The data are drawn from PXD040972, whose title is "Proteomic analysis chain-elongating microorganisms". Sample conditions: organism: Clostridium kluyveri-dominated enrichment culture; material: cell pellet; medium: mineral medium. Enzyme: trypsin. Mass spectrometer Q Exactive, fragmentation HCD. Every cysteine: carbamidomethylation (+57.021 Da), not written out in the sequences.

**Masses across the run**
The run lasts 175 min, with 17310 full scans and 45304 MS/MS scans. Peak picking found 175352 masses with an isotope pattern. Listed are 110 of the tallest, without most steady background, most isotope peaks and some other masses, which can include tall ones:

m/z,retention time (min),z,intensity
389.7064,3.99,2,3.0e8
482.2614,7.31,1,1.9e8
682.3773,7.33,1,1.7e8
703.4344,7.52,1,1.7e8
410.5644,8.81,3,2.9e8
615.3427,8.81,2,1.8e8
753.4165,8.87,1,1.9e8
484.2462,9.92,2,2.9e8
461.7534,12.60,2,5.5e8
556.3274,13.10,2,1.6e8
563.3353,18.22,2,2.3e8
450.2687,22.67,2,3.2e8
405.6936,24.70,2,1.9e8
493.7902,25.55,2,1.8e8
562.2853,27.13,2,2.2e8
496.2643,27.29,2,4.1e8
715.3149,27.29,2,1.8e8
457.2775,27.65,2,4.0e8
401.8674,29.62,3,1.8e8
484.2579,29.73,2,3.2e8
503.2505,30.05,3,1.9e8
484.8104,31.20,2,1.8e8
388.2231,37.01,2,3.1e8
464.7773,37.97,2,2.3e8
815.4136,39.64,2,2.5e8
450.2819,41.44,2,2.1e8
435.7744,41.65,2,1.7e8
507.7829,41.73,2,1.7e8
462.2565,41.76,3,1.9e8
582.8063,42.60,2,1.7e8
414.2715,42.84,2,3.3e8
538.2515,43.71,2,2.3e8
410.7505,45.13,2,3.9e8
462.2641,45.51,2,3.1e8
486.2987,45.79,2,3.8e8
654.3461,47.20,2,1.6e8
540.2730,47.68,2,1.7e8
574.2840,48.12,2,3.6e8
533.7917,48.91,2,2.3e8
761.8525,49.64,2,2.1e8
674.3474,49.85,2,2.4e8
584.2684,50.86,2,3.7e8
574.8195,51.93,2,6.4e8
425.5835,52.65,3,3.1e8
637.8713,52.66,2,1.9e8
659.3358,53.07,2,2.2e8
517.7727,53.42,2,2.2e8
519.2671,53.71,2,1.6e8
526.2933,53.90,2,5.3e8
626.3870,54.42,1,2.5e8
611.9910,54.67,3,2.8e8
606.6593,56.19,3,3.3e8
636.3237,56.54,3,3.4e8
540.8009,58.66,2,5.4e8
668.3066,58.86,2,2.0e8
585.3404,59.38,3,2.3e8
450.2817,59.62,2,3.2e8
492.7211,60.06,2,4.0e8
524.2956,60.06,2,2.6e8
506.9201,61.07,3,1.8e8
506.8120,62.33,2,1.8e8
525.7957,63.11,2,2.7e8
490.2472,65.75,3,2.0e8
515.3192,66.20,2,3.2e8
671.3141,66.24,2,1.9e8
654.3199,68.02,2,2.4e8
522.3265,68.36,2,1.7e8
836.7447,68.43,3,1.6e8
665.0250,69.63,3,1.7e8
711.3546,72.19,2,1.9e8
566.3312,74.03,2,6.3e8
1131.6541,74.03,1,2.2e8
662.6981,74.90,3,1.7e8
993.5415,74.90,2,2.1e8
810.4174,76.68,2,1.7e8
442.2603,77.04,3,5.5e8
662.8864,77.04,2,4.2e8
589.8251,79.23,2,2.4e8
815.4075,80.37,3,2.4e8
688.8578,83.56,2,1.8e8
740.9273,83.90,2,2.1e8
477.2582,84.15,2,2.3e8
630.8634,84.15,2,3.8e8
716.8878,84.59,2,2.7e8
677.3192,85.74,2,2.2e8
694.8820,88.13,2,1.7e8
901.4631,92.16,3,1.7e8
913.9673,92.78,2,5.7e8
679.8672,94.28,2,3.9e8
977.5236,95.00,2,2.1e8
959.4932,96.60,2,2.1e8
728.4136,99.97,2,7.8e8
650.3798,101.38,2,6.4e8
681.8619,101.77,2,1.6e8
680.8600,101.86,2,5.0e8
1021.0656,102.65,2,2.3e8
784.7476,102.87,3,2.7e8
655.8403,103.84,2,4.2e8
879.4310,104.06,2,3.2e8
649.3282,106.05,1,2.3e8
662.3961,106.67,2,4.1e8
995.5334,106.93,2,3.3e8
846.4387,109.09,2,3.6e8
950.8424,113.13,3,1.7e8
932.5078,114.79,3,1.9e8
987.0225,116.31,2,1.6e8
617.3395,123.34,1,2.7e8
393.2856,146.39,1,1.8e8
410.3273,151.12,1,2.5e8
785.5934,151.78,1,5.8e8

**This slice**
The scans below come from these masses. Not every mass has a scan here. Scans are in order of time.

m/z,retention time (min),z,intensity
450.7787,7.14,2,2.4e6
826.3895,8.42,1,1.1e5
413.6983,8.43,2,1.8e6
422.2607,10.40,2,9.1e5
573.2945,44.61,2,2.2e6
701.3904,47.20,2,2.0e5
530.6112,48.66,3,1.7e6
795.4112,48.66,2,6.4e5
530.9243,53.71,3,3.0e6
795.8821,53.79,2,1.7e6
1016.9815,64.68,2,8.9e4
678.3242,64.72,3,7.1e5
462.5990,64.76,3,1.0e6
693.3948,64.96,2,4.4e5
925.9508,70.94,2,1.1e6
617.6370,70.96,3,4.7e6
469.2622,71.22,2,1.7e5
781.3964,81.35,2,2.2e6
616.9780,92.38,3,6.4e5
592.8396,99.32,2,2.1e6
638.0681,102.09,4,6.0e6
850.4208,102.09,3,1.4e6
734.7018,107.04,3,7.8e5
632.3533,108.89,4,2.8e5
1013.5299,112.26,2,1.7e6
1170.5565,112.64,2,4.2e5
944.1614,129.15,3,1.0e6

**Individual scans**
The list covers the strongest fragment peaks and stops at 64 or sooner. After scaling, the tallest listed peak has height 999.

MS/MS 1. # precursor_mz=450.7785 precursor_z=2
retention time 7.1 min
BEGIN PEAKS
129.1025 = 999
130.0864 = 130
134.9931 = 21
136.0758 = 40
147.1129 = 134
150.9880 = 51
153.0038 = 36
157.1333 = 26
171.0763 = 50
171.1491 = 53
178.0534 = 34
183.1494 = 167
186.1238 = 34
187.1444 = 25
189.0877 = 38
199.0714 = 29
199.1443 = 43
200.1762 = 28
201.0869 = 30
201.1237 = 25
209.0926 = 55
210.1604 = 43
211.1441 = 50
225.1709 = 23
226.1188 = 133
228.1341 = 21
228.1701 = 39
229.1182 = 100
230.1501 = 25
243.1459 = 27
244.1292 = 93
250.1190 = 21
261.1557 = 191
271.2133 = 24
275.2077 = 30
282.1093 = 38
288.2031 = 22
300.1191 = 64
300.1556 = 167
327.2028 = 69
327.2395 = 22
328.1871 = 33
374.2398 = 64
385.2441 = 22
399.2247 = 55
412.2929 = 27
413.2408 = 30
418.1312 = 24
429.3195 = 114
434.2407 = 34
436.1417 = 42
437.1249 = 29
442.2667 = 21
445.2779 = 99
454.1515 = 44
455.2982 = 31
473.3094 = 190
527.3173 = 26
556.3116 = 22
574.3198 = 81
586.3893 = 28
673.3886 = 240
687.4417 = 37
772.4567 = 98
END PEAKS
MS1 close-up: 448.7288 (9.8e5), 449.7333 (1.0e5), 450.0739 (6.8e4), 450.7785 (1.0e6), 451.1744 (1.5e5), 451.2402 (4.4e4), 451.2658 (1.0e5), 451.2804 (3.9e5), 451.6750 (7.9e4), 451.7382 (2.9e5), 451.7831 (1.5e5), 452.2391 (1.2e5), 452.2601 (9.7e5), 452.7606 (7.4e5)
Best candidate: KVADLINK
Certainty: moderate, 65%
Runners-up: KAVDLINK, very weak, 5%
The peaks leave doubt about the order of one residue pair.
Fragment matches (best match): 129.1025 [y1-H2O], 130.0864 [y1-NH3], 147.1129 [y1], 200.1762 [a2], 210.1604 [b2-H2O], 211.1441 [b2-NH3], 228.1701 [b2], 243.1459 [y2-H2O], 244.1292 [y2-NH3], 261.1557 [y2], 271.2133 [a3], 300.1556 [int ADL], 374.2398 [y3], 399.2247 [int VADL], 413.2408 [int ADLI], 442.2667 [precursor-NH3++], 527.3173 [b5], 673.3886 [y6], 772.4567 [y7]

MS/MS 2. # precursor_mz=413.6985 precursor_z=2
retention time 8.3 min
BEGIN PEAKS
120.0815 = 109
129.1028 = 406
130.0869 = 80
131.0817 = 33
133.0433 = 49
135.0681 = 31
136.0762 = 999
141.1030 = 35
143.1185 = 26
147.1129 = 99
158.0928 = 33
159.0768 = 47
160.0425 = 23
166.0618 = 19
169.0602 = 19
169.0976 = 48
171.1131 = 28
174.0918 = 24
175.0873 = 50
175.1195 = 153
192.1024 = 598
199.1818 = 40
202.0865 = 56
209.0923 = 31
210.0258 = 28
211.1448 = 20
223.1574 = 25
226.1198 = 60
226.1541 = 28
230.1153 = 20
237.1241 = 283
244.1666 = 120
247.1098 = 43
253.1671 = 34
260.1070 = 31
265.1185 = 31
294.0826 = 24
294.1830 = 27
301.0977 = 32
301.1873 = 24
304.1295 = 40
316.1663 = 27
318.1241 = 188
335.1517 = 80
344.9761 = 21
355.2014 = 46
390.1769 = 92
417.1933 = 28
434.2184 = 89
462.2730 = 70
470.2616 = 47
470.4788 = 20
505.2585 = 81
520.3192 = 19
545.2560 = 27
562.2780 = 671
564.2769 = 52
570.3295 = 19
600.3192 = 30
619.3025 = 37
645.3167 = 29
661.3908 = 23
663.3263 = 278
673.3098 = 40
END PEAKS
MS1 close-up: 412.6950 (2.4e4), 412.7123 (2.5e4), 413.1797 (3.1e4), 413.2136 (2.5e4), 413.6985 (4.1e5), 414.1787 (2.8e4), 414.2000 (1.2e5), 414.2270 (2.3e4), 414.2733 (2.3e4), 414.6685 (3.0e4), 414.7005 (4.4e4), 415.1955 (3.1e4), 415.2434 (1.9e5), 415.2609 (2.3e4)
Best candidate: YTGAVCR
Certainty: very strong, 99%
Runners-up: none in contention
Fragment matches: 131.0817 [int TG-CO], 133.0433 [imm. C(cam)], 136.0762 [imm. Y], 143.1185 [int AV-CO], 158.0928 [y1-NH3], 159.0768 [int TG], 171.1131 [int AV], 175.1195 [y1], 230.1153 [int TGA], 237.1241 [a2], 247.1098 [b2-H2O], 260.1070 [int VC], 265.1185 [b2], 304.1295 [b3-H2O], 318.1241 [y2-NH3], 335.1517 [y2], 417.1933 [y3-NH3], 434.2184 [y3], 505.2585 [y4], 545.2560 [y5-NH3], 562.2780 [y5], 645.3167 [y6-H2O], 663.3263 [y6]

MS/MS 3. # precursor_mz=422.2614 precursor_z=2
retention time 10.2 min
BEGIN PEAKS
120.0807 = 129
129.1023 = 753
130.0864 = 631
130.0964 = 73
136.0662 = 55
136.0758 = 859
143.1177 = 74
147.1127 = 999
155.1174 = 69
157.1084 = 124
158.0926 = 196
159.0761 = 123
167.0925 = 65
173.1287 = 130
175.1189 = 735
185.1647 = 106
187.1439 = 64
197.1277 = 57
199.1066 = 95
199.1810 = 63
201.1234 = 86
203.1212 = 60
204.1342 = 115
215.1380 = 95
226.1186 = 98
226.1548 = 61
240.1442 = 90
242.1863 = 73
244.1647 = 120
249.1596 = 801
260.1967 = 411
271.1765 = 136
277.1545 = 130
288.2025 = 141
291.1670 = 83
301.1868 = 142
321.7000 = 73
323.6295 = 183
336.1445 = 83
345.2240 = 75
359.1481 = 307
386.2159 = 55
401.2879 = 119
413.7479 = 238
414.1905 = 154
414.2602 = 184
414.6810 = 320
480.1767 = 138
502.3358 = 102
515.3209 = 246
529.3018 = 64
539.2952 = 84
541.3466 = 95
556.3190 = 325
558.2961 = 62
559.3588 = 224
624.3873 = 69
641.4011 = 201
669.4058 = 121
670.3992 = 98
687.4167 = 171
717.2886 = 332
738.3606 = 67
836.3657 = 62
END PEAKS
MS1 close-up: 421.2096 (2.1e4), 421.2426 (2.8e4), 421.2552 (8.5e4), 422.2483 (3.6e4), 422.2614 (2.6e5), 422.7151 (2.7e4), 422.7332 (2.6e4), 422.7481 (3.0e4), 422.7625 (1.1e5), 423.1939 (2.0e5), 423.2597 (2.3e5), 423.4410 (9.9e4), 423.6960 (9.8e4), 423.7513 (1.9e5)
Best candidate: RQTLGIR
Certainty: very strong, 99%
Runners-up: none in contention
Fragment matches: 157.1084 [y1-H2O], 158.0926 [y1-NH3], 175.1189 [y1], 271.1765 [y2-NH3], 288.2025 [y2], 345.2240 [y3], 386.2159 [b3], 413.7479 [precursor-NH3++], 539.2952 [b5-NH3], 541.3466 [y5-H2O], 556.3190 [b5], 559.3588 [y5], 669.4058 [b6], 670.3992 [y6-NH3], 687.4167 [y6]

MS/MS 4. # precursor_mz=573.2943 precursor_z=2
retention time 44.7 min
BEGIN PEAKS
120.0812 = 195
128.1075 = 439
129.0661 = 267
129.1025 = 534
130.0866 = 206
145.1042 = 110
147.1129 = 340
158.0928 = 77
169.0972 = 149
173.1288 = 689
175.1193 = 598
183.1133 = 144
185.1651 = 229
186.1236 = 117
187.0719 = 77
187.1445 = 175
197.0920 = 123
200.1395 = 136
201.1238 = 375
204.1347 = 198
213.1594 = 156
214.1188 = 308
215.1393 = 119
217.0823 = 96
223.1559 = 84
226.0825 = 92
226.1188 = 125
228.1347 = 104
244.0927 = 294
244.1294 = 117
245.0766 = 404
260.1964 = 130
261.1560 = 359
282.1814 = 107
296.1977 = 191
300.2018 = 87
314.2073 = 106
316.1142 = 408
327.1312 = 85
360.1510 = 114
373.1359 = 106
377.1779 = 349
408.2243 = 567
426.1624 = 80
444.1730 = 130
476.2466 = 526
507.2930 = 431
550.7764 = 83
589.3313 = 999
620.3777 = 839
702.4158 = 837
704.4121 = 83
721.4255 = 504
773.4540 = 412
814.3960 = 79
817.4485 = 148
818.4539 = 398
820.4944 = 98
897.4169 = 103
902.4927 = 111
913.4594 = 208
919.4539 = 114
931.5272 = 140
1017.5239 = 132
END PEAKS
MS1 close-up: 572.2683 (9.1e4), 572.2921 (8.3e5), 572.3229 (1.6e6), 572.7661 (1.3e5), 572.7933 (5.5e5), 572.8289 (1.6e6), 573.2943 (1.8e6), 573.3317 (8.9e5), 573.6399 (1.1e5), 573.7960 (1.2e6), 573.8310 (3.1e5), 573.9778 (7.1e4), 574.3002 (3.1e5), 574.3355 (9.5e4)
Best candidate: GADEAILVSDR
Certainty: very strong, 99%
Runners-up: none in contention
Fragment matches: 129.0661 [b2], 158.0928 [y1-NH3], 175.1193 [y1], 226.0825 [b3-H2O], 244.0927 [b3], 316.1142 [int ADE], 360.1510 [y3-NH3], 373.1359 [b4], 377.1779 [y3], 426.1624 [b5-H2O], 444.1730 [b5], 476.2466 [y4], 589.3313 [y5], 702.4158 [y6], 773.4540 [y7], 902.4927 [y8], 1017.5239 [y9]

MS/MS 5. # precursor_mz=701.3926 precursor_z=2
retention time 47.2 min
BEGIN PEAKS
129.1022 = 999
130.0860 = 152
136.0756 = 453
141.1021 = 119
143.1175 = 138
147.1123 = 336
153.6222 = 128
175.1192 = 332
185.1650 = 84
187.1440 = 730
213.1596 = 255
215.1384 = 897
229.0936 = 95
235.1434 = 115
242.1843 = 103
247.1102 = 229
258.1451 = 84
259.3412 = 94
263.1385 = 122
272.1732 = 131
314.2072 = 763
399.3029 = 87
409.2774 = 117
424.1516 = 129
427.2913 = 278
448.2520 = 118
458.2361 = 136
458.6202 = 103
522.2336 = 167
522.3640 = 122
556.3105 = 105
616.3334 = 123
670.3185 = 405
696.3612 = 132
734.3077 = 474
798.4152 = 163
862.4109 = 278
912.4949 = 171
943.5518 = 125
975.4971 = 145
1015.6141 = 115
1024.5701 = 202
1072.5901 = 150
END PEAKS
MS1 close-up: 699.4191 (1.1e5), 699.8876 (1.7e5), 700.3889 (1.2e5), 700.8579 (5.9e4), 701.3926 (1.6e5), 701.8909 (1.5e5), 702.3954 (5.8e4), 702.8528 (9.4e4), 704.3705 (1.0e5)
Best candidate: TLVLIKPDAM[Oxidation]ER
Certainty: very strong, 99%
Runners-up: none in contention
Fragment matches: 175.1192 [y1], 185.1650 [int LV-CO], 187.1440 [a2], 213.1596 [int LV], 215.1384 [b2], 242.1843 [int IK], 314.2072 [b3], 409.2774 [b4-H2O], 427.2913 [b4], 458.2361 [y4-CH4SO], 522.2336 [y4], 522.3640 [b5-H2O], 670.3185 [y6-CH4SO], 734.3077 [y6], 798.4152 [y7-CH4SO], 862.4109 [y7], 975.4971 [y8]

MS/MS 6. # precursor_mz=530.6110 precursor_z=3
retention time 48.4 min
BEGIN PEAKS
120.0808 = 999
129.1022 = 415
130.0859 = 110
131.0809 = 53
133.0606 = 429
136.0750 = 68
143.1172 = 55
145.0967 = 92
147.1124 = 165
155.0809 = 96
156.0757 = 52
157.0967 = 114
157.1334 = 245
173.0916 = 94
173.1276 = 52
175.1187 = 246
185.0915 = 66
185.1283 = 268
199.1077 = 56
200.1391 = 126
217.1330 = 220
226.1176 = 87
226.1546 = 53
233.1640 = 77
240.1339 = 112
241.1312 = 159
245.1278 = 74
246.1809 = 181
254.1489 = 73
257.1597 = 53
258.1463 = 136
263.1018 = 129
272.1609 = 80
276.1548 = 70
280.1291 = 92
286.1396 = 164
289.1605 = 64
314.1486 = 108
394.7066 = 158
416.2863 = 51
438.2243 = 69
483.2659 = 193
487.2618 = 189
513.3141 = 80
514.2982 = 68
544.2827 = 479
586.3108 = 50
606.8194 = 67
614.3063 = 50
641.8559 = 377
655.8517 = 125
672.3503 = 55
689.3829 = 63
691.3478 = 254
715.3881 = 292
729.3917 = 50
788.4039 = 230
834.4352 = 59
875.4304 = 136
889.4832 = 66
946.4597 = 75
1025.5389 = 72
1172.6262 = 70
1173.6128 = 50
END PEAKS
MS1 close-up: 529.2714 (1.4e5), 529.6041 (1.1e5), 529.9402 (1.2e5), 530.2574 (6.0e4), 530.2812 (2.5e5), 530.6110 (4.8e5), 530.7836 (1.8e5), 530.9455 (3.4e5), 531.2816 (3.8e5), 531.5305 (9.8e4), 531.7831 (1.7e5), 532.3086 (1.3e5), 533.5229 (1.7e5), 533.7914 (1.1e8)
Best candidate: TRPQMSTVRPGVFN
Certainty: strong, 90%
Runners-up: none in contention
Fragment matches: 120.0808 [imm. F], 133.0606 [y1], 241.1312 [b2-NH3], 254.1489 [int PGV], 263.1018 [y2-NH3], 280.1291 [y2], 483.2659 [b4], 586.3108 [a5], 614.3063 [b5], 655.8517 [b12++], 672.3503 [y6-NH3], 729.3917 [b13++], 889.4832 [y8]

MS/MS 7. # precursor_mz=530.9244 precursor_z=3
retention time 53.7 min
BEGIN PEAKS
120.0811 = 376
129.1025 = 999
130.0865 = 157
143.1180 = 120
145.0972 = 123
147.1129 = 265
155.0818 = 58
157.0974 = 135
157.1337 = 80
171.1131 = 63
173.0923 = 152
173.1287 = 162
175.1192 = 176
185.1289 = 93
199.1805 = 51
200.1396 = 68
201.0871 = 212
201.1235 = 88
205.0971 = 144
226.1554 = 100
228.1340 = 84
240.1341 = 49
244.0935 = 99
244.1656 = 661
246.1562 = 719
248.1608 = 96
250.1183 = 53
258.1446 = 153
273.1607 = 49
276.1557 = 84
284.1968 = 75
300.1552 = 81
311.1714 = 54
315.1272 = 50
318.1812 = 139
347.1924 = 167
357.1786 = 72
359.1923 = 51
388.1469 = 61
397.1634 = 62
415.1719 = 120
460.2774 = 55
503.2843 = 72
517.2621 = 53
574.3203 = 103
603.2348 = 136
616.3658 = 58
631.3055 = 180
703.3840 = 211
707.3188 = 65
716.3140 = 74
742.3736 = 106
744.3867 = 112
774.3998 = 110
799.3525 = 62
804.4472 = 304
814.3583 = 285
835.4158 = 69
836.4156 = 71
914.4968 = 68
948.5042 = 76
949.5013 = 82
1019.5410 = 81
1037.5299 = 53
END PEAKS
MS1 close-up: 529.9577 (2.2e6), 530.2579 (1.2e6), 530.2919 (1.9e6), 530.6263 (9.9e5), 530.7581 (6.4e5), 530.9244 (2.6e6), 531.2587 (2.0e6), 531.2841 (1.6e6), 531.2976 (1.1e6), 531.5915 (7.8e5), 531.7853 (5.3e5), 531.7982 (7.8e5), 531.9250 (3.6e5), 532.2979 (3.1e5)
Best candidate: NYHMGITAENIAEK
Certainty: very strong, 99%
Runners-up: none in contention
Fragment matches: 129.1025 [y1-H2O], 130.0865 [y1-NH3], 147.1129 [y1], 250.1183 [a2], 258.1446 [y2-H2O], 276.1557 [y2], 347.1924 [y3], 397.1634 [b3-H2O], 415.1719 [b3], 460.2774 [y4], 574.3203 [y5], 603.2348 [b5], 716.3140 [b6], 774.3998 [y7], 799.3525 [b7-H2O]

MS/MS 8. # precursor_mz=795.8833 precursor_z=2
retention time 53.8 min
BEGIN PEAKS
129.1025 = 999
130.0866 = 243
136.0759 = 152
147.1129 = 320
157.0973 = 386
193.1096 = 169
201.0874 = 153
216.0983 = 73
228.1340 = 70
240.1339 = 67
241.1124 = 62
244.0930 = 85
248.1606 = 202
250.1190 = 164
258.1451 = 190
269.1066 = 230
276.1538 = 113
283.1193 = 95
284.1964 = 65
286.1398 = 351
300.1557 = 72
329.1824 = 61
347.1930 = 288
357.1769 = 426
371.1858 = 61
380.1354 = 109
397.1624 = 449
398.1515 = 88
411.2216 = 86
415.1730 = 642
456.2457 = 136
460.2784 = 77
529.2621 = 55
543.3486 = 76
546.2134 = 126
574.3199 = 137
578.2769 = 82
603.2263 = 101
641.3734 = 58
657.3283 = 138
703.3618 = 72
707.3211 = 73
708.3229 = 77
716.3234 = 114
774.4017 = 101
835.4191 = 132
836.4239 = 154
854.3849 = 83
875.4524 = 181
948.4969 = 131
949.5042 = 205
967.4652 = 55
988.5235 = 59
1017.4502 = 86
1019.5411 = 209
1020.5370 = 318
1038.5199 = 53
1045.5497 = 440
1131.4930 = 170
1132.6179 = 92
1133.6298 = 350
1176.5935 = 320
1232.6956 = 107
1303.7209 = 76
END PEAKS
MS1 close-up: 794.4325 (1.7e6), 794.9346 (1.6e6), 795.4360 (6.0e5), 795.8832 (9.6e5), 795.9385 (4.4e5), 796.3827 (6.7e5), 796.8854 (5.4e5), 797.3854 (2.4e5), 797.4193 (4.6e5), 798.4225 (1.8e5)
Same neutral mass as scan 7, at another charge and at about the same time. Shared peaks include scan 7's b5, b6, y1, y2, y3, y4, y5 and y7.
Best candidate: NYHMGITAENIAEK
Certainty: very strong, 99%
Runners-up: none in contention
Fragment matches: 129.1025 [y1-H2O], 130.0866 [y1-NH3], 136.0759 [imm. Y], 147.1129 [y1], 201.0874 [int AE], 216.0983 [int EN-CO], 228.1340 [int NI], 241.1124 [int HM-CO], 244.0930 [int EN], 250.1190 [a2], 258.1451 [y2-H2O], 269.1066 [int HM], 276.1538 [y2], 329.1824 [y3-H2O], 347.1930 [y3], 357.1769 [int ENI], 397.1624 [b3-H2O], 398.1515 [b3-NH3], 415.1730 [b3], 460.2784 [y4], 546.2134 [b4], 574.3199 [y5], 603.2263 [b5], 657.3283 [y12++], 703.3618 [y6], 716.3234 [b6], 774.4017 [y7], 875.4524 [y8], 988.5235 [y9], 1017.4502 [b9], 1045.5497 [y10], 1131.4930 [b10], 1176.5935 [y11]

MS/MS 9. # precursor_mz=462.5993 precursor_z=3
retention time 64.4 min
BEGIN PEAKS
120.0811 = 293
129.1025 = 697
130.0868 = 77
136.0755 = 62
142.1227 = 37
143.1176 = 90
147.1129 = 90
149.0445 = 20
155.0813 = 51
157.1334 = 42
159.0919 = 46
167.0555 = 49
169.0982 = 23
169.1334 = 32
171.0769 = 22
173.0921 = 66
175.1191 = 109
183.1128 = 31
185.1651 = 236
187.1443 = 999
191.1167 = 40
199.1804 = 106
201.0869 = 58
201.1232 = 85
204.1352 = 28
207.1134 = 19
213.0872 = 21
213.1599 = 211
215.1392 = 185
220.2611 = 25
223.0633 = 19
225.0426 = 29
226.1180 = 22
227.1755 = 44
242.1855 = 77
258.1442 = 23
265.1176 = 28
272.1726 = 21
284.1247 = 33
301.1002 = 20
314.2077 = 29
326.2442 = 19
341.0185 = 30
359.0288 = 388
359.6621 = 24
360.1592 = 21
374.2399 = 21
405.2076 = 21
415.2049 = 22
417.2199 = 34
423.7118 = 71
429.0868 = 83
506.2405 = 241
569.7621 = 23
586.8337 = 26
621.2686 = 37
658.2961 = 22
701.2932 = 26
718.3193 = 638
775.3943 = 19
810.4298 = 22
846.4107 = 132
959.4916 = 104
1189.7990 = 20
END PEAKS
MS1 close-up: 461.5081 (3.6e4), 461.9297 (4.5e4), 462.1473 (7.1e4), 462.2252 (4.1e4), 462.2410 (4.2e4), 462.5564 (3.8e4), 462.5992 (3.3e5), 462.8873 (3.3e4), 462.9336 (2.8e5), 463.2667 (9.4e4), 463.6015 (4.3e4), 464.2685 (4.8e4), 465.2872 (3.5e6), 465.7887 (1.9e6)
Compared with scan 5, the neutral mass is about 15.99 Da lighter. The peaks in common include scan 5's b2, b3 and y1. Shifted by that mass: that scan's y4 to 506.2405, y6 to 718.3193, y7 to 846.4107, y8 to 959.4916.
Best candidate: TLVLIKPDAMER
Certainty: very strong, 99%
Runners-up: none in contention
Fragment matches: 175.1191 [y1], 185.1651 [int LV-CO], 187.1443 [a2], 199.1804 [int LI-CO], 213.0872 [int PD], 213.1599 [int LV], 215.1392 [b2], 227.1755 [int LI], 242.1855 [int IK], 284.1247 [int PDA], 314.2077 [b3], 326.2442 [int LVL], 359.6621 [y6++], 423.7118 [y7++], 506.2405 [y4], 621.2686 [y5], 701.2932 [y6-NH3], 718.3193 [y6], 846.4107 [y7], 959.4916 [y8]

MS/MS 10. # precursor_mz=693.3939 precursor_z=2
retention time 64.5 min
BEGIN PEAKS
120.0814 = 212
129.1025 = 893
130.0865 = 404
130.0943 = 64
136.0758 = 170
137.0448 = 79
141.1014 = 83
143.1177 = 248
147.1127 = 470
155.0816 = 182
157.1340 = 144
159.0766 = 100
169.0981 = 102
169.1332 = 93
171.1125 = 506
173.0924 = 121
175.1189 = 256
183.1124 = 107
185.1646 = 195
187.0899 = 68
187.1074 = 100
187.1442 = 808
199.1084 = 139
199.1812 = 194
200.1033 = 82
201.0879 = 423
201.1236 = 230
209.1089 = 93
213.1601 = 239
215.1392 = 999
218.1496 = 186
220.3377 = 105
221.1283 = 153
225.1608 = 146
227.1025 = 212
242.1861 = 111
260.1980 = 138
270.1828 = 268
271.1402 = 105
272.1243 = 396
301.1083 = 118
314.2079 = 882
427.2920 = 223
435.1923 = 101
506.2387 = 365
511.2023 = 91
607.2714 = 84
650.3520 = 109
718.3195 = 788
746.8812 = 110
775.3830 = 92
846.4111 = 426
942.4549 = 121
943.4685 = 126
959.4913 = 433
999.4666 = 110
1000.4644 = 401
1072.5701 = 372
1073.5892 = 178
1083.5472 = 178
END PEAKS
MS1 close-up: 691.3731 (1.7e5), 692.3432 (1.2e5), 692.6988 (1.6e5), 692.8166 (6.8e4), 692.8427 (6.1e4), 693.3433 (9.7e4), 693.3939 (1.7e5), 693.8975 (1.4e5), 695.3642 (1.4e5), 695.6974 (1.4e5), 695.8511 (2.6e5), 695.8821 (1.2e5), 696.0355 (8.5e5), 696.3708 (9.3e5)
Same neutral mass as scan 9, at another charge and at about the same time. The peaks in common include scan 9's b2, b3, y1, y4, y6, y7 and y8.
Best candidate: TLVLIKPDAMER
Certainty: very strong, 99%
Runners-up: none in contention
Fragment matches: 175.1189 [y1], 187.1442 [a2], 215.1392 [b2], 314.2079 [b3], 427.2920 [b4], 506.2387 [y4], 718.3195 [y6], 846.4111 [y7], 959.4913 [y8]

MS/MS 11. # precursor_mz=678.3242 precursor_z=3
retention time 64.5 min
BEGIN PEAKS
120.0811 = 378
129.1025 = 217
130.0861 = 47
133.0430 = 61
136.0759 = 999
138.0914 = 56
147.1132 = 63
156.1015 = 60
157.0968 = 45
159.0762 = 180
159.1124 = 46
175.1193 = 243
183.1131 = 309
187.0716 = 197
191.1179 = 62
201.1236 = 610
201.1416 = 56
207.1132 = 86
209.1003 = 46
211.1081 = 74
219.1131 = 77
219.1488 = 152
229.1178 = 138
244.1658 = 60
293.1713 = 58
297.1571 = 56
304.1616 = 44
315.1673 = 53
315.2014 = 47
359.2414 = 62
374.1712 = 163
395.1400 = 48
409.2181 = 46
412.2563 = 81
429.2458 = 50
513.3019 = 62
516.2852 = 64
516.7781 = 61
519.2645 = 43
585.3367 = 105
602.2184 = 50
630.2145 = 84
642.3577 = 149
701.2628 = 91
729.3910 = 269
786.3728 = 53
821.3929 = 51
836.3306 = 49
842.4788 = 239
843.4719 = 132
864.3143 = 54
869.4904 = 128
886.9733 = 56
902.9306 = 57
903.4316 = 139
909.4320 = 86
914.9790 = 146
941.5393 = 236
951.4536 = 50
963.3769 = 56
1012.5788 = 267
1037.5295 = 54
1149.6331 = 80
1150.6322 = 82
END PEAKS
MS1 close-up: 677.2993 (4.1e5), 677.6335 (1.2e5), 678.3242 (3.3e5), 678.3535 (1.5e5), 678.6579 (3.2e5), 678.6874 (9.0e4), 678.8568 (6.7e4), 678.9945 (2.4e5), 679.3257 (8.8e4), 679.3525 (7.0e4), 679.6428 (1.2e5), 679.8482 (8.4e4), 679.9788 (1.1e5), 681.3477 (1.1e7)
Best candidate: EVYACCTHAVLSGPAIER
Certainty: very strong, 99%
Runners-up: none in contention
Fragment matches: 133.0430 [imm. C(cam)], 136.0759 [imm. Y], 175.1193 [y1], 201.1236 [a2], 211.1081 [b2-H2O], 229.1178 [b2], 293.1713 [y5++], 304.1616 [y2], 374.1712 [b3-H2O], 395.1400 [int YAC], 409.2181 [int THAV], 585.3367 [y5], 642.3577 [y6], 729.3910 [y7], 821.3929 [y15++], 842.4788 [y8], 902.9306 [y16++], 941.5393 [y9], 1012.5788 [y10], 1149.6331 [y11], 1150.6322 [y11 M+1]

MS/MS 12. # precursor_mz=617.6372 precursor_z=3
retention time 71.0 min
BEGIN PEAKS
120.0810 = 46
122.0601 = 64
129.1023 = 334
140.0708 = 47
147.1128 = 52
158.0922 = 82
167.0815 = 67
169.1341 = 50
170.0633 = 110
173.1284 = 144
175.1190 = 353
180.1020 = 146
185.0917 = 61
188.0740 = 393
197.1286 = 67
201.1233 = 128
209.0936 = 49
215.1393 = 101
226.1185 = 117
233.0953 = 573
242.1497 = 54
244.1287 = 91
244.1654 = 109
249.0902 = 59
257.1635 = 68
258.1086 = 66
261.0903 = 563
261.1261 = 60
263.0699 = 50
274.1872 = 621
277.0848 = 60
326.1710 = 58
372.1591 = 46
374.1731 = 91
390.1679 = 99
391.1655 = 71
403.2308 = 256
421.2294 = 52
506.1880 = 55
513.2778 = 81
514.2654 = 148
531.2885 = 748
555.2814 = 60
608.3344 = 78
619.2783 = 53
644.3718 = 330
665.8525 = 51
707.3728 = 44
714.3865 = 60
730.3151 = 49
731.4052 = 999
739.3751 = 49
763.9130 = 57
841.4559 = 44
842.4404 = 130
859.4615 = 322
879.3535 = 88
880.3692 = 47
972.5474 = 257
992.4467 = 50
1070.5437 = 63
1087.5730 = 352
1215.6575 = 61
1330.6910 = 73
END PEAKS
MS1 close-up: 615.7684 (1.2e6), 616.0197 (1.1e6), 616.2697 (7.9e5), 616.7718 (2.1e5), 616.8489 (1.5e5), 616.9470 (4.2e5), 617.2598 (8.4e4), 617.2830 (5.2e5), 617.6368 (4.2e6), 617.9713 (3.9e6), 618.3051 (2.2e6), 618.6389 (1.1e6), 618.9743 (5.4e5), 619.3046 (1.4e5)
Best candidate: MEIM[Oxidation]DKDLQSIQEVR
Certainty: strong, 90%
Runners-up: M[Oxidation]EIMDKDLQSIQEVR, very weak, 10%
These differ only in where the modification sits.
Fragment matches (best match): 158.0922 [y1-NH3], 173.1284 [int SI-CO], 175.1190 [y1], 201.1233 [int SI], 233.0953 [a2], 242.1497 [int LQ], 244.1287 [int DK], 257.1635 [y2-NH3], 258.1086 [int QE], 261.0903 [b2], 261.1261 [int IM[Oxidation]], 263.0699 [int M[Oxidation]D], 274.1872 [y2], 372.1591 [int EIM[Oxidation]-H2O], 374.1731 [b3], 390.1679 [int EIM[Oxidation]], 391.1655 [int M[Oxidation]DK], 403.2308 [y3], 421.2294 [y7-H2O++], 506.1880 [int M[Oxidation]DKD], 513.2778 [y4-H2O], 514.2654 [y4-NH3], 531.2885 [y4], 608.3344 [y10++], 644.3718 [y5], 665.8525 [y11++], 707.3728 [y12-CH4SO++], 731.4052 [y6], 739.3751 [y12++], 841.4559 [y7-H2O], 842.4404 [y7-NH3], 859.4615 [y7], 879.3535 [b7], 972.5474 [y8], 992.4467 [b8], 1070.5437 [y9-NH3], 1087.5730 [y9], 1215.6575 [y10], 1330.6910 [y11]

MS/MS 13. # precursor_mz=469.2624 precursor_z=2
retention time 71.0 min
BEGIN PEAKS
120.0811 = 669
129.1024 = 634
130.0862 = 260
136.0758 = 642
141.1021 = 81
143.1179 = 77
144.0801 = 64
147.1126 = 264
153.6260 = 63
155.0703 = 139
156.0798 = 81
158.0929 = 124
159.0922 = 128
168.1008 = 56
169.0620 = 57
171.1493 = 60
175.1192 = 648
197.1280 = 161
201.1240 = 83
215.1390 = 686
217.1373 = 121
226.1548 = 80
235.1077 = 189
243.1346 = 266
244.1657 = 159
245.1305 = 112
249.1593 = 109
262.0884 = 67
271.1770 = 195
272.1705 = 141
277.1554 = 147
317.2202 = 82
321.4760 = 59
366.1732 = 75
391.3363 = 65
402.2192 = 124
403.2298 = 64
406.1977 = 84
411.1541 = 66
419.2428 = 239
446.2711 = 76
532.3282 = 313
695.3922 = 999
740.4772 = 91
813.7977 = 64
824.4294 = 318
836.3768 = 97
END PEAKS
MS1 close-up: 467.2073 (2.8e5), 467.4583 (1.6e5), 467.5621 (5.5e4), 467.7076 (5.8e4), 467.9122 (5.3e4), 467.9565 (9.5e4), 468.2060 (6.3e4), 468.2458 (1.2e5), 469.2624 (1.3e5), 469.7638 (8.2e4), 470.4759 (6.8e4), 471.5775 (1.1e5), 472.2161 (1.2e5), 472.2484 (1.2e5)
Best candidate: IEYIMLR
Certainty: very strong, 98%
Runners-up: none in contention
Fragment matches: 136.0758 [imm. Y], 158.0929 [y1-NH3], 175.1192 [y1], 215.1390 [a2], 217.1373 [int IM-CO], 243.1346 [b2], 245.1305 [int IM], 249.1593 [int YI-CO], 271.1770 [y2-NH3], 277.1554 [int YI], 402.2192 [y3-NH3], 406.1977 [b3], 419.2428 [y3], 532.3282 [y4], 695.3922 [y5], 824.4294 [y6]

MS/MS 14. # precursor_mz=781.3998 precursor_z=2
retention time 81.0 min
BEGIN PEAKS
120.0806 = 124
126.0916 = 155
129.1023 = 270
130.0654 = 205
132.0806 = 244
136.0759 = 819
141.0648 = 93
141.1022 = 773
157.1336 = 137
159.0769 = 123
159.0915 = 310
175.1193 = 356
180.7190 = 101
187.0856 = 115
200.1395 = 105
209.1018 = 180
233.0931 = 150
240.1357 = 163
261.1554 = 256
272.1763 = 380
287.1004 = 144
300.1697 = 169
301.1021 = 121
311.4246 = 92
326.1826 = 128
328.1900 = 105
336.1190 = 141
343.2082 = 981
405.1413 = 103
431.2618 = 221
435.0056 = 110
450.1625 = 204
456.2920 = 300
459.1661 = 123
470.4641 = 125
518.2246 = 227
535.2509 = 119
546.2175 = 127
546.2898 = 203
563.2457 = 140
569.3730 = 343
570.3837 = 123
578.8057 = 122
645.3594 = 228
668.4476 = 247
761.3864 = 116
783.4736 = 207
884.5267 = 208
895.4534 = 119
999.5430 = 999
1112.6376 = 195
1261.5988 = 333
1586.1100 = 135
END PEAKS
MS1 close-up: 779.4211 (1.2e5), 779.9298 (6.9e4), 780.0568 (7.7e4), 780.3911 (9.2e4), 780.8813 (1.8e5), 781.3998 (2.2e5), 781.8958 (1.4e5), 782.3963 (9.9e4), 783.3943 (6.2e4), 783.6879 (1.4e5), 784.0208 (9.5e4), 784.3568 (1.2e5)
Best candidate: YGDNIDTDVIIPAR
Certainty: very strong, 99%
Runners-up: none in contention
Fragment matches: 136.0759 [imm. Y], 175.1193 [y1], 287.1004 [int GDN], 326.1826 [y3-NH3], 336.1190 [b3], 343.2082 [y3], 450.1625 [b4], 456.2920 [y4], 535.2509 [a5], 546.2175 [b5-NH3], 563.2457 [b5], 569.3730 [y5], 668.4476 [y6], 783.4736 [y7], 884.5267 [y8], 999.5430 [y9], 1112.6376 [y10]

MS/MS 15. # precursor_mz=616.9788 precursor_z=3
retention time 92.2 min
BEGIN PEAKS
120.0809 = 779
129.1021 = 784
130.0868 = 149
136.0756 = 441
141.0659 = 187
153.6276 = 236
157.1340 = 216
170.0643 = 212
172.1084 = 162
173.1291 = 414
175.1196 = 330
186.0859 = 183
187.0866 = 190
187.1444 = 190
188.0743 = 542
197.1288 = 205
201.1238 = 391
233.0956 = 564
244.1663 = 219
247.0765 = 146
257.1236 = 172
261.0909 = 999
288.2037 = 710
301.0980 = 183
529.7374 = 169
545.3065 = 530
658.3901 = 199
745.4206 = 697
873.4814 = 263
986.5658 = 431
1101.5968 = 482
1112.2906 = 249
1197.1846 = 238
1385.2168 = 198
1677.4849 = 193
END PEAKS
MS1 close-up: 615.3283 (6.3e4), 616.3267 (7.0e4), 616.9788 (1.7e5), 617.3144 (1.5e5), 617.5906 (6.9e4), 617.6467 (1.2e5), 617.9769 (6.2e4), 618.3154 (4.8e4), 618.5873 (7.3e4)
Best candidate: MEIMDKDLQSIQE[Methyl]VR
Certainty: moderate, 80%
Runners-up: MEIMDKDLQSIQEVR[Methyl], very weak, 10%
These differ only in where the modification sits.
Fragment matches (best match): 175.1196 [y1], 233.0956 [a2], 261.0909 [b2], 545.3065 [y4], 658.3901 [y5], 745.4206 [y6], 873.4814 [y7], 986.5658 [y8], 1101.5968 [y9]

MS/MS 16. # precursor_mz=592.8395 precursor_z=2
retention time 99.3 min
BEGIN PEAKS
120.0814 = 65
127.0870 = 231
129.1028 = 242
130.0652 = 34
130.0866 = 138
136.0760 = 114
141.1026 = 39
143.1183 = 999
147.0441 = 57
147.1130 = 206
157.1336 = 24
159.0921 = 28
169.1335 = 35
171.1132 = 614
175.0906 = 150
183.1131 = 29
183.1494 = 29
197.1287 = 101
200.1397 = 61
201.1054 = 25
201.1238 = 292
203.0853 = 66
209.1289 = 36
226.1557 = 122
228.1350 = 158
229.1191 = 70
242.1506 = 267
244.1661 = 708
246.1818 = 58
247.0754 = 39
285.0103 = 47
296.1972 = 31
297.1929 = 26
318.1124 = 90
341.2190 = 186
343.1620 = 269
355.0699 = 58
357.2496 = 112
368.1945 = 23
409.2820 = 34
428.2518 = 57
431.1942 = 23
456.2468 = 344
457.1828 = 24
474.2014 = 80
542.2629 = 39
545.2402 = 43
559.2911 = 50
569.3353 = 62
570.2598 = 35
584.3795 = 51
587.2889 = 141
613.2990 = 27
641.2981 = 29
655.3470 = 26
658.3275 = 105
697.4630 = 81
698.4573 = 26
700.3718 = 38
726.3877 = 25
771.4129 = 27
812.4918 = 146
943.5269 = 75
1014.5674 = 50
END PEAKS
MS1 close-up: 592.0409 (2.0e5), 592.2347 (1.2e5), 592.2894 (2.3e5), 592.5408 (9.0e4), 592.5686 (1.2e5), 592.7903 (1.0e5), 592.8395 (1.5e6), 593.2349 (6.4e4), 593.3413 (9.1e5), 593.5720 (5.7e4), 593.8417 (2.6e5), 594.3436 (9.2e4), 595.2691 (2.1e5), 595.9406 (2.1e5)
Best candidate: GLAMDINLIPK
Certainty: very strong, 99%
Runners-up: none in contention
Fragment matches: 129.1028 [y1-H2O], 130.0866 [y1-NH3], 143.1183 [a2], 147.1130 [y1], 171.1132 [b2], 175.0906 [int AM-CO], 200.1397 [int IN-CO], 201.1238 [int DI-CO], 203.0853 [int AM], 226.1557 [y2-H2O], 228.1350 [int IN], 229.1191 [int DI], 242.1506 [b3], 244.1661 [y2], 247.0754 [int MD], 318.1124 [int AMD], 341.2190 [int INL], 343.1620 [int DIN], 357.2496 [y3], 431.1942 [int LAMD], 456.2468 [int DINL], 474.2014 [int MDIN], 584.3795 [y5], 697.4630 [y6], 812.4918 [y7], 943.5269 [y8], 1014.5674 [y9]

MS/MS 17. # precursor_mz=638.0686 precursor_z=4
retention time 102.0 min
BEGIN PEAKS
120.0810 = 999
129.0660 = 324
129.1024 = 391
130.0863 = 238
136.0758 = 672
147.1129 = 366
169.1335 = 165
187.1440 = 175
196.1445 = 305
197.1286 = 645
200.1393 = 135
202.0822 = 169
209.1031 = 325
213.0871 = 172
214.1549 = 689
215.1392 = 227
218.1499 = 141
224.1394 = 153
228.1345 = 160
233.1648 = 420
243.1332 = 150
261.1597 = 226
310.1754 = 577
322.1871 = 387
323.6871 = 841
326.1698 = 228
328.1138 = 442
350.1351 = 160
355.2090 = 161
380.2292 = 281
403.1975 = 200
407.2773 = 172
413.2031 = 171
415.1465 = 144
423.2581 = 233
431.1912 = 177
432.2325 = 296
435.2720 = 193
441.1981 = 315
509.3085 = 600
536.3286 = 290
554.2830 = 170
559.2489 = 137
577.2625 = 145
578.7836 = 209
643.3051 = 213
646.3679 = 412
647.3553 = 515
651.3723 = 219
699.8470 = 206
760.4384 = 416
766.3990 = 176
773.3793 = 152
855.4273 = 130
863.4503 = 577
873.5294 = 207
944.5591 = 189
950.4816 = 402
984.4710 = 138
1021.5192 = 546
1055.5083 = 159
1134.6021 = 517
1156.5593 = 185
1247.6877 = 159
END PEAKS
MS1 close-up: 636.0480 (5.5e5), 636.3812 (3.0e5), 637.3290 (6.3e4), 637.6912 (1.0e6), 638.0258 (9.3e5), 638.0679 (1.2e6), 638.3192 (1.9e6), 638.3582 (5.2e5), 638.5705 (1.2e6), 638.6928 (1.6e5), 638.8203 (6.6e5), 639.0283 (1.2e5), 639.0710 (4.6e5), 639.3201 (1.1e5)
Best candidate: EGYVQISNIFLETAENEKEHAK
Certainty: very strong, 99%
Runners-up: none in contention
Fragment matches: 120.0810 [imm. F], 129.1024 [y1-H2O], 130.0863 [y1-NH3], 136.0758 [imm. Y], 147.1129 [y1], 200.1393 [y2-H2O], 218.1499 [y2], 350.1351 [b3], 355.2090 [y3], 431.1912 [b4-H2O], 559.2489 [b5-H2O], 577.2625 [b5], 578.7836 [y10++], 643.3051 [y11++], 699.8470 [y12++], 773.3793 [y13++], 855.4273 [y7], 984.4710 [y8], 1055.5083 [y9], 1156.5593 [y10]

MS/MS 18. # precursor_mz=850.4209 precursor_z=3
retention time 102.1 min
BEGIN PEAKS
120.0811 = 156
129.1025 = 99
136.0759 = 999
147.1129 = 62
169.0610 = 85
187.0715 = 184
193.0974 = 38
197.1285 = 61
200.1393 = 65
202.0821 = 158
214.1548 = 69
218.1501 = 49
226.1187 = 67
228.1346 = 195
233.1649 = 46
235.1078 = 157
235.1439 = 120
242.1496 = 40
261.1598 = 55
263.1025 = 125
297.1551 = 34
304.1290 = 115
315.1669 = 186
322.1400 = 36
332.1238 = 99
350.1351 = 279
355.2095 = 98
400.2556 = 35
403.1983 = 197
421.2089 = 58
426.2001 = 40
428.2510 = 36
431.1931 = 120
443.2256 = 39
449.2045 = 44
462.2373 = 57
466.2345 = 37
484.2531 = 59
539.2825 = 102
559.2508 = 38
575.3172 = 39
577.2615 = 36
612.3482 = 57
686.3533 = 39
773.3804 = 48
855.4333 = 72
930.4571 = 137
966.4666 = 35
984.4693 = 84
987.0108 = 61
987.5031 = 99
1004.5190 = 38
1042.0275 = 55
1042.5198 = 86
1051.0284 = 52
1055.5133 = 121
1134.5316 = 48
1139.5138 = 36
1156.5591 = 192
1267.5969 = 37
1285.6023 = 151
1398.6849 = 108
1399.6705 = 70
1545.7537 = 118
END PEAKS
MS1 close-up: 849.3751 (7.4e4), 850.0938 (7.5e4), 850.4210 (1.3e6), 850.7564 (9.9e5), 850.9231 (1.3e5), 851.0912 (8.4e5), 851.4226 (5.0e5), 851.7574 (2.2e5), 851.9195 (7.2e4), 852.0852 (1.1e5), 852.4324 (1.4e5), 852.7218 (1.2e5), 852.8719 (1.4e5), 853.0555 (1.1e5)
Same neutral mass as scan 17, in a different charge state and at about the same time. Shared peaks include that scan's y1, y2, y3, y7, y8, y9, y10 and y13++.
Best candidate: EGYVQISNIFLETAENEKEHAK
Certainty: very strong, 99%
Runners-up: none in contention
Fragment matches: 120.0811 [imm. F], 129.1025 [y1-H2O], 136.0759 [imm. Y], 147.1129 [y1], 169.0610 [b2-H2O], 187.0715 [b2], 200.1393 [y2-H2O], 202.0821 [int SN], 214.1548 [int QI-CO], 218.1501 [y2], 228.1346 [int VQ], 233.1649 [int IF-CO], 242.1496 [int QI], 261.1598 [int IF], 297.1551 [int ISN-H2O], 315.1669 [int ISN], 322.1400 [a3], 332.1238 [b3-H2O], 350.1351 [b3], 355.2095 [y3], 421.2089 [a4], 428.2510 [int VQIS], 431.1931 [b4-H2O], 443.2256 [int QISN], 449.2045 [b4], 462.2373 [int SNIF], 484.2531 [y4], 559.2508 [b5-H2O], 577.2615 [b5], 612.3482 [y5], 773.3804 [y13++], 855.4333 [y7], 930.4571 [y16++], 966.4666 [y8-H2O], 984.4693 [y8], 987.0108 [y17++], 1042.0275 [y18-H2O++], 1042.5198 [y18-NH3++], 1051.0284 [y18++], 1055.5133 [y9], 1156.5591 [y10], 1267.5969 [y11-H2O], 1285.6023 [y11], 1398.6849 [y12], 1545.7537 [y13]

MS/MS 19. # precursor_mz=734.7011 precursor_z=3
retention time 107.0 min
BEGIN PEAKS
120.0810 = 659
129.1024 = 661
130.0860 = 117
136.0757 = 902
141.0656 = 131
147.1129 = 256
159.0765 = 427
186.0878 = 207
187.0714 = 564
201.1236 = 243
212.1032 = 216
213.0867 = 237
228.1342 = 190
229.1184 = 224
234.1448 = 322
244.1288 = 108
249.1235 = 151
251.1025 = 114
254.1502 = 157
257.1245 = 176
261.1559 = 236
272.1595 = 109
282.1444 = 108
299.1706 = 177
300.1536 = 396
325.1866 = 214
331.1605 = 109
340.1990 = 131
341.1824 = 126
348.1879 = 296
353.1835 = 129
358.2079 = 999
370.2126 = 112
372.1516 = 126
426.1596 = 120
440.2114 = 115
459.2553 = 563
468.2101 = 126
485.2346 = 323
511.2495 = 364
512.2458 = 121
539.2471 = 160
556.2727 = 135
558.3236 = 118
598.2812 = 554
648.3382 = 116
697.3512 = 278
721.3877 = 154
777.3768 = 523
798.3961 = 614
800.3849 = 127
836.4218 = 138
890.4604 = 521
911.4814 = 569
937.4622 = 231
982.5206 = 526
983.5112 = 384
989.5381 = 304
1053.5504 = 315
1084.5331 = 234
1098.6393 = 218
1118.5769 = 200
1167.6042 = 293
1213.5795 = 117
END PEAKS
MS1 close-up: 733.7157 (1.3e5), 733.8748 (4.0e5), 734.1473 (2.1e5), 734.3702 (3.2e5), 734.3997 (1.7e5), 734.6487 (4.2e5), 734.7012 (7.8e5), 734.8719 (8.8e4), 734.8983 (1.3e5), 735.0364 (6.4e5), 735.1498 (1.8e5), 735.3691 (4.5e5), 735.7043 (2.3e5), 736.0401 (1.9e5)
Best candidate: KAGYDLEIVEFTDYVTPNK
Certainty: very strong, 99%
Runners-up: none in contention
Fragment matches: 120.0810 [b3-H2O++], 129.1024 [y1-H2O], 130.0860 [y1-NH3], 136.0757 [imm. Y], 147.1129 [y1], 201.1236 [int VT], 212.1032 [int PN], 229.1184 [int DL], 244.1288 [y2-NH3], 249.1235 [int FT], 261.1559 [y2], 340.1990 [y3-H2O], 341.1824 [y3-NH3], 358.2079 [y3], 459.2553 [y4], 558.3236 [y5], 598.2812 [y10-H2O++], 648.3382 [b6], 721.3877 [y6], 777.3768 [b7], 836.4218 [y7], 890.4604 [b8], 937.4622 [y8], 989.5381 [b9], 1084.5331 [y9], 1118.5769 [b10], 1213.5795 [y10]

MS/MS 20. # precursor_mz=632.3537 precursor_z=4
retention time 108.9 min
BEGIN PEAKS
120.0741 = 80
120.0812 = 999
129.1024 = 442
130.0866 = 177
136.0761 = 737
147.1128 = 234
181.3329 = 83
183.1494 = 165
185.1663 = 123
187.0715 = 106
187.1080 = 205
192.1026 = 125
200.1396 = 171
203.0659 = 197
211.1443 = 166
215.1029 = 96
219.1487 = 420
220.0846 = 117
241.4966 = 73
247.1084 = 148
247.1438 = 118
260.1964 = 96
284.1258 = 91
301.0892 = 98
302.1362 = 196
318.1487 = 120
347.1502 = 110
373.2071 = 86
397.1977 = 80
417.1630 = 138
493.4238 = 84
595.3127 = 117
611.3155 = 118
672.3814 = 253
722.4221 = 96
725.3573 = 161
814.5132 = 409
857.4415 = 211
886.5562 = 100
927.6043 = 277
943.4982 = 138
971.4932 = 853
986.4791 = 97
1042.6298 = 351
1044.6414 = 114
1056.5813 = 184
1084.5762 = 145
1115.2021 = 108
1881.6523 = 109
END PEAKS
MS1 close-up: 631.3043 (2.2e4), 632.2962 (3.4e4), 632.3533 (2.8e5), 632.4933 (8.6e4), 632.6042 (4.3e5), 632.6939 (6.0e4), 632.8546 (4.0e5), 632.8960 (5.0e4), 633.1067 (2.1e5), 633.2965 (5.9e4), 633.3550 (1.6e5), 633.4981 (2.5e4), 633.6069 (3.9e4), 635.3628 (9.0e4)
Best candidate: FVDRPLENIVSDVDISTRPLLK
Certainty: very strong, 99%
Runners-up: none in contention
Fragment matches: 120.0812 [imm. F], 129.1024 [y1-H2O], 130.0866 [y1-NH3], 147.1128 [y1], 183.1494 [int PL-CO], 187.1080 [int VS], 203.0659 [int SD], 211.1443 [int PL], 215.1029 [int VD], 219.1487 [a2], 247.1438 [b2], 260.1964 [y2], 284.1258 [int VSD-H2O], 302.1362 [int VSD], 417.1630 [int SDVD], 672.3814 [y12++], 814.5132 [y7], 927.6043 [y8], 943.4982 [a8], 971.4932 [b8], 1042.6298 [y9], 1056.5813 [a9], 1084.5762 [b9]

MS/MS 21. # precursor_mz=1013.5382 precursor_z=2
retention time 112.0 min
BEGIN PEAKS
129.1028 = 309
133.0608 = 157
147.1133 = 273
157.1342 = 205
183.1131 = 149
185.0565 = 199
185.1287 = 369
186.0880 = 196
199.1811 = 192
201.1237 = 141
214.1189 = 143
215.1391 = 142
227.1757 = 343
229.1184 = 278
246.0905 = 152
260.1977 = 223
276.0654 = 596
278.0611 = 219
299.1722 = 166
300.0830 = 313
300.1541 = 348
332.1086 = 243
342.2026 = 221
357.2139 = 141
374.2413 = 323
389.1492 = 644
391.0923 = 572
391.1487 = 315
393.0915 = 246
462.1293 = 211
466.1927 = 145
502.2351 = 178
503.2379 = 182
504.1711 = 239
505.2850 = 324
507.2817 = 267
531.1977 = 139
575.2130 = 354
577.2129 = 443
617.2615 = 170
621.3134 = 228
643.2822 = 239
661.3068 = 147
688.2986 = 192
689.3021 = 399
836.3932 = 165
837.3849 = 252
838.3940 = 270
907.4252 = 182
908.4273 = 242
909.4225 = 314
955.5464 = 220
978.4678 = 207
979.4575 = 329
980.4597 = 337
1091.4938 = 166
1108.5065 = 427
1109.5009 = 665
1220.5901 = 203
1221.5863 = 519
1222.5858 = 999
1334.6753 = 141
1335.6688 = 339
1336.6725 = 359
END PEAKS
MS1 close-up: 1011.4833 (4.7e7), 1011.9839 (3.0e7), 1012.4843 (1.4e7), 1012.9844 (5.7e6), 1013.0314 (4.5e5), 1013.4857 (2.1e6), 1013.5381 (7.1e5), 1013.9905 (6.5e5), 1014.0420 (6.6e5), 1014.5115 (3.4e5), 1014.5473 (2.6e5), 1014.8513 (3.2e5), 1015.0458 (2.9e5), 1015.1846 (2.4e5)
Best candidate: unidentified

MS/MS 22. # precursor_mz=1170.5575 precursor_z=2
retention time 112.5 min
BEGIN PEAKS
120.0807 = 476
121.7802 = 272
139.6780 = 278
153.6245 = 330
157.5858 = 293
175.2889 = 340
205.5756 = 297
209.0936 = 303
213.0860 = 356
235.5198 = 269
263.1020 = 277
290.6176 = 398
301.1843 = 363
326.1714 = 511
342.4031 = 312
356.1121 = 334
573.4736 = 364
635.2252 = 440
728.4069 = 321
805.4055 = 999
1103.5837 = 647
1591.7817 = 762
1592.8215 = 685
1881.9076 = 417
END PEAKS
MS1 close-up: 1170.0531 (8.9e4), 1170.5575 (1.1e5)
Best candidate: FDEENLPDIYNAISIESGNAK via the M+1 peak
Certainty: strong, 85%
Runners-up: none in contention
Fragment matches: 120.0807 [imm. F], 263.1020 [b2], 326.1714 [int LPD], 635.2252 [b5], 805.4055 [y8], 1103.5837 [y11], 1591.7817 [y15]

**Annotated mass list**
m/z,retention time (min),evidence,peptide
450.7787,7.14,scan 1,KVADLINK (uncertain)
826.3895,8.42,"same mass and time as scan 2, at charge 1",YTGAVCR
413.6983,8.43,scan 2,YTGAVCR
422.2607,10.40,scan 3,RQTLGIR
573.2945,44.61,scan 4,GADEAILVSDR
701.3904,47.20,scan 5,TLVLIKPDAM[Oxidation]ER
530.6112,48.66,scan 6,TRPQMSTVRPGVFN
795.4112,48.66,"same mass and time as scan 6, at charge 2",TRPQMSTVRPGVFN
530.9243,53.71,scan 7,NYHMGITAENIAEK
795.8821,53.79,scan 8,NYHMGITAENIAEK
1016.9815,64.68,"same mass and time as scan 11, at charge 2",EVYACCTHAVLSGPAIER
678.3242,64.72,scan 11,EVYACCTHAVLSGPAIER
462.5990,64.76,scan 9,TLVLIKPDAMER
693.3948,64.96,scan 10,TLVLIKPDAMER
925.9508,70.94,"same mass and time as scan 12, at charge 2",MEIM[Oxidation]DKDLQSIQEVR (site uncertain)
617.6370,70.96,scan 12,MEIM[Oxidation]DKDLQSIQEVR (site uncertain)
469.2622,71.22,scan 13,IEYIMLR
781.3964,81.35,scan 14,YGDNIDTDVIIPAR
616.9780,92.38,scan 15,MEIMDKDLQSIQE[Methyl]VR (site uncertain)
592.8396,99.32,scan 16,GLAMDINLIPK
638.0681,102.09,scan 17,EGYVQISNIFLETAENEKEHAK
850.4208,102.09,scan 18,EGYVQISNIFLETAENEKEHAK
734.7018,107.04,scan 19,KAGYDLEIVEFTDYVTPNK
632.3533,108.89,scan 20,FVDRPLENIVSDVDISTRPLLK
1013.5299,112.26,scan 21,not assigned
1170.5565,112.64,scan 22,FDEENLPDIYNAISIESGNAK via the M+1 peak
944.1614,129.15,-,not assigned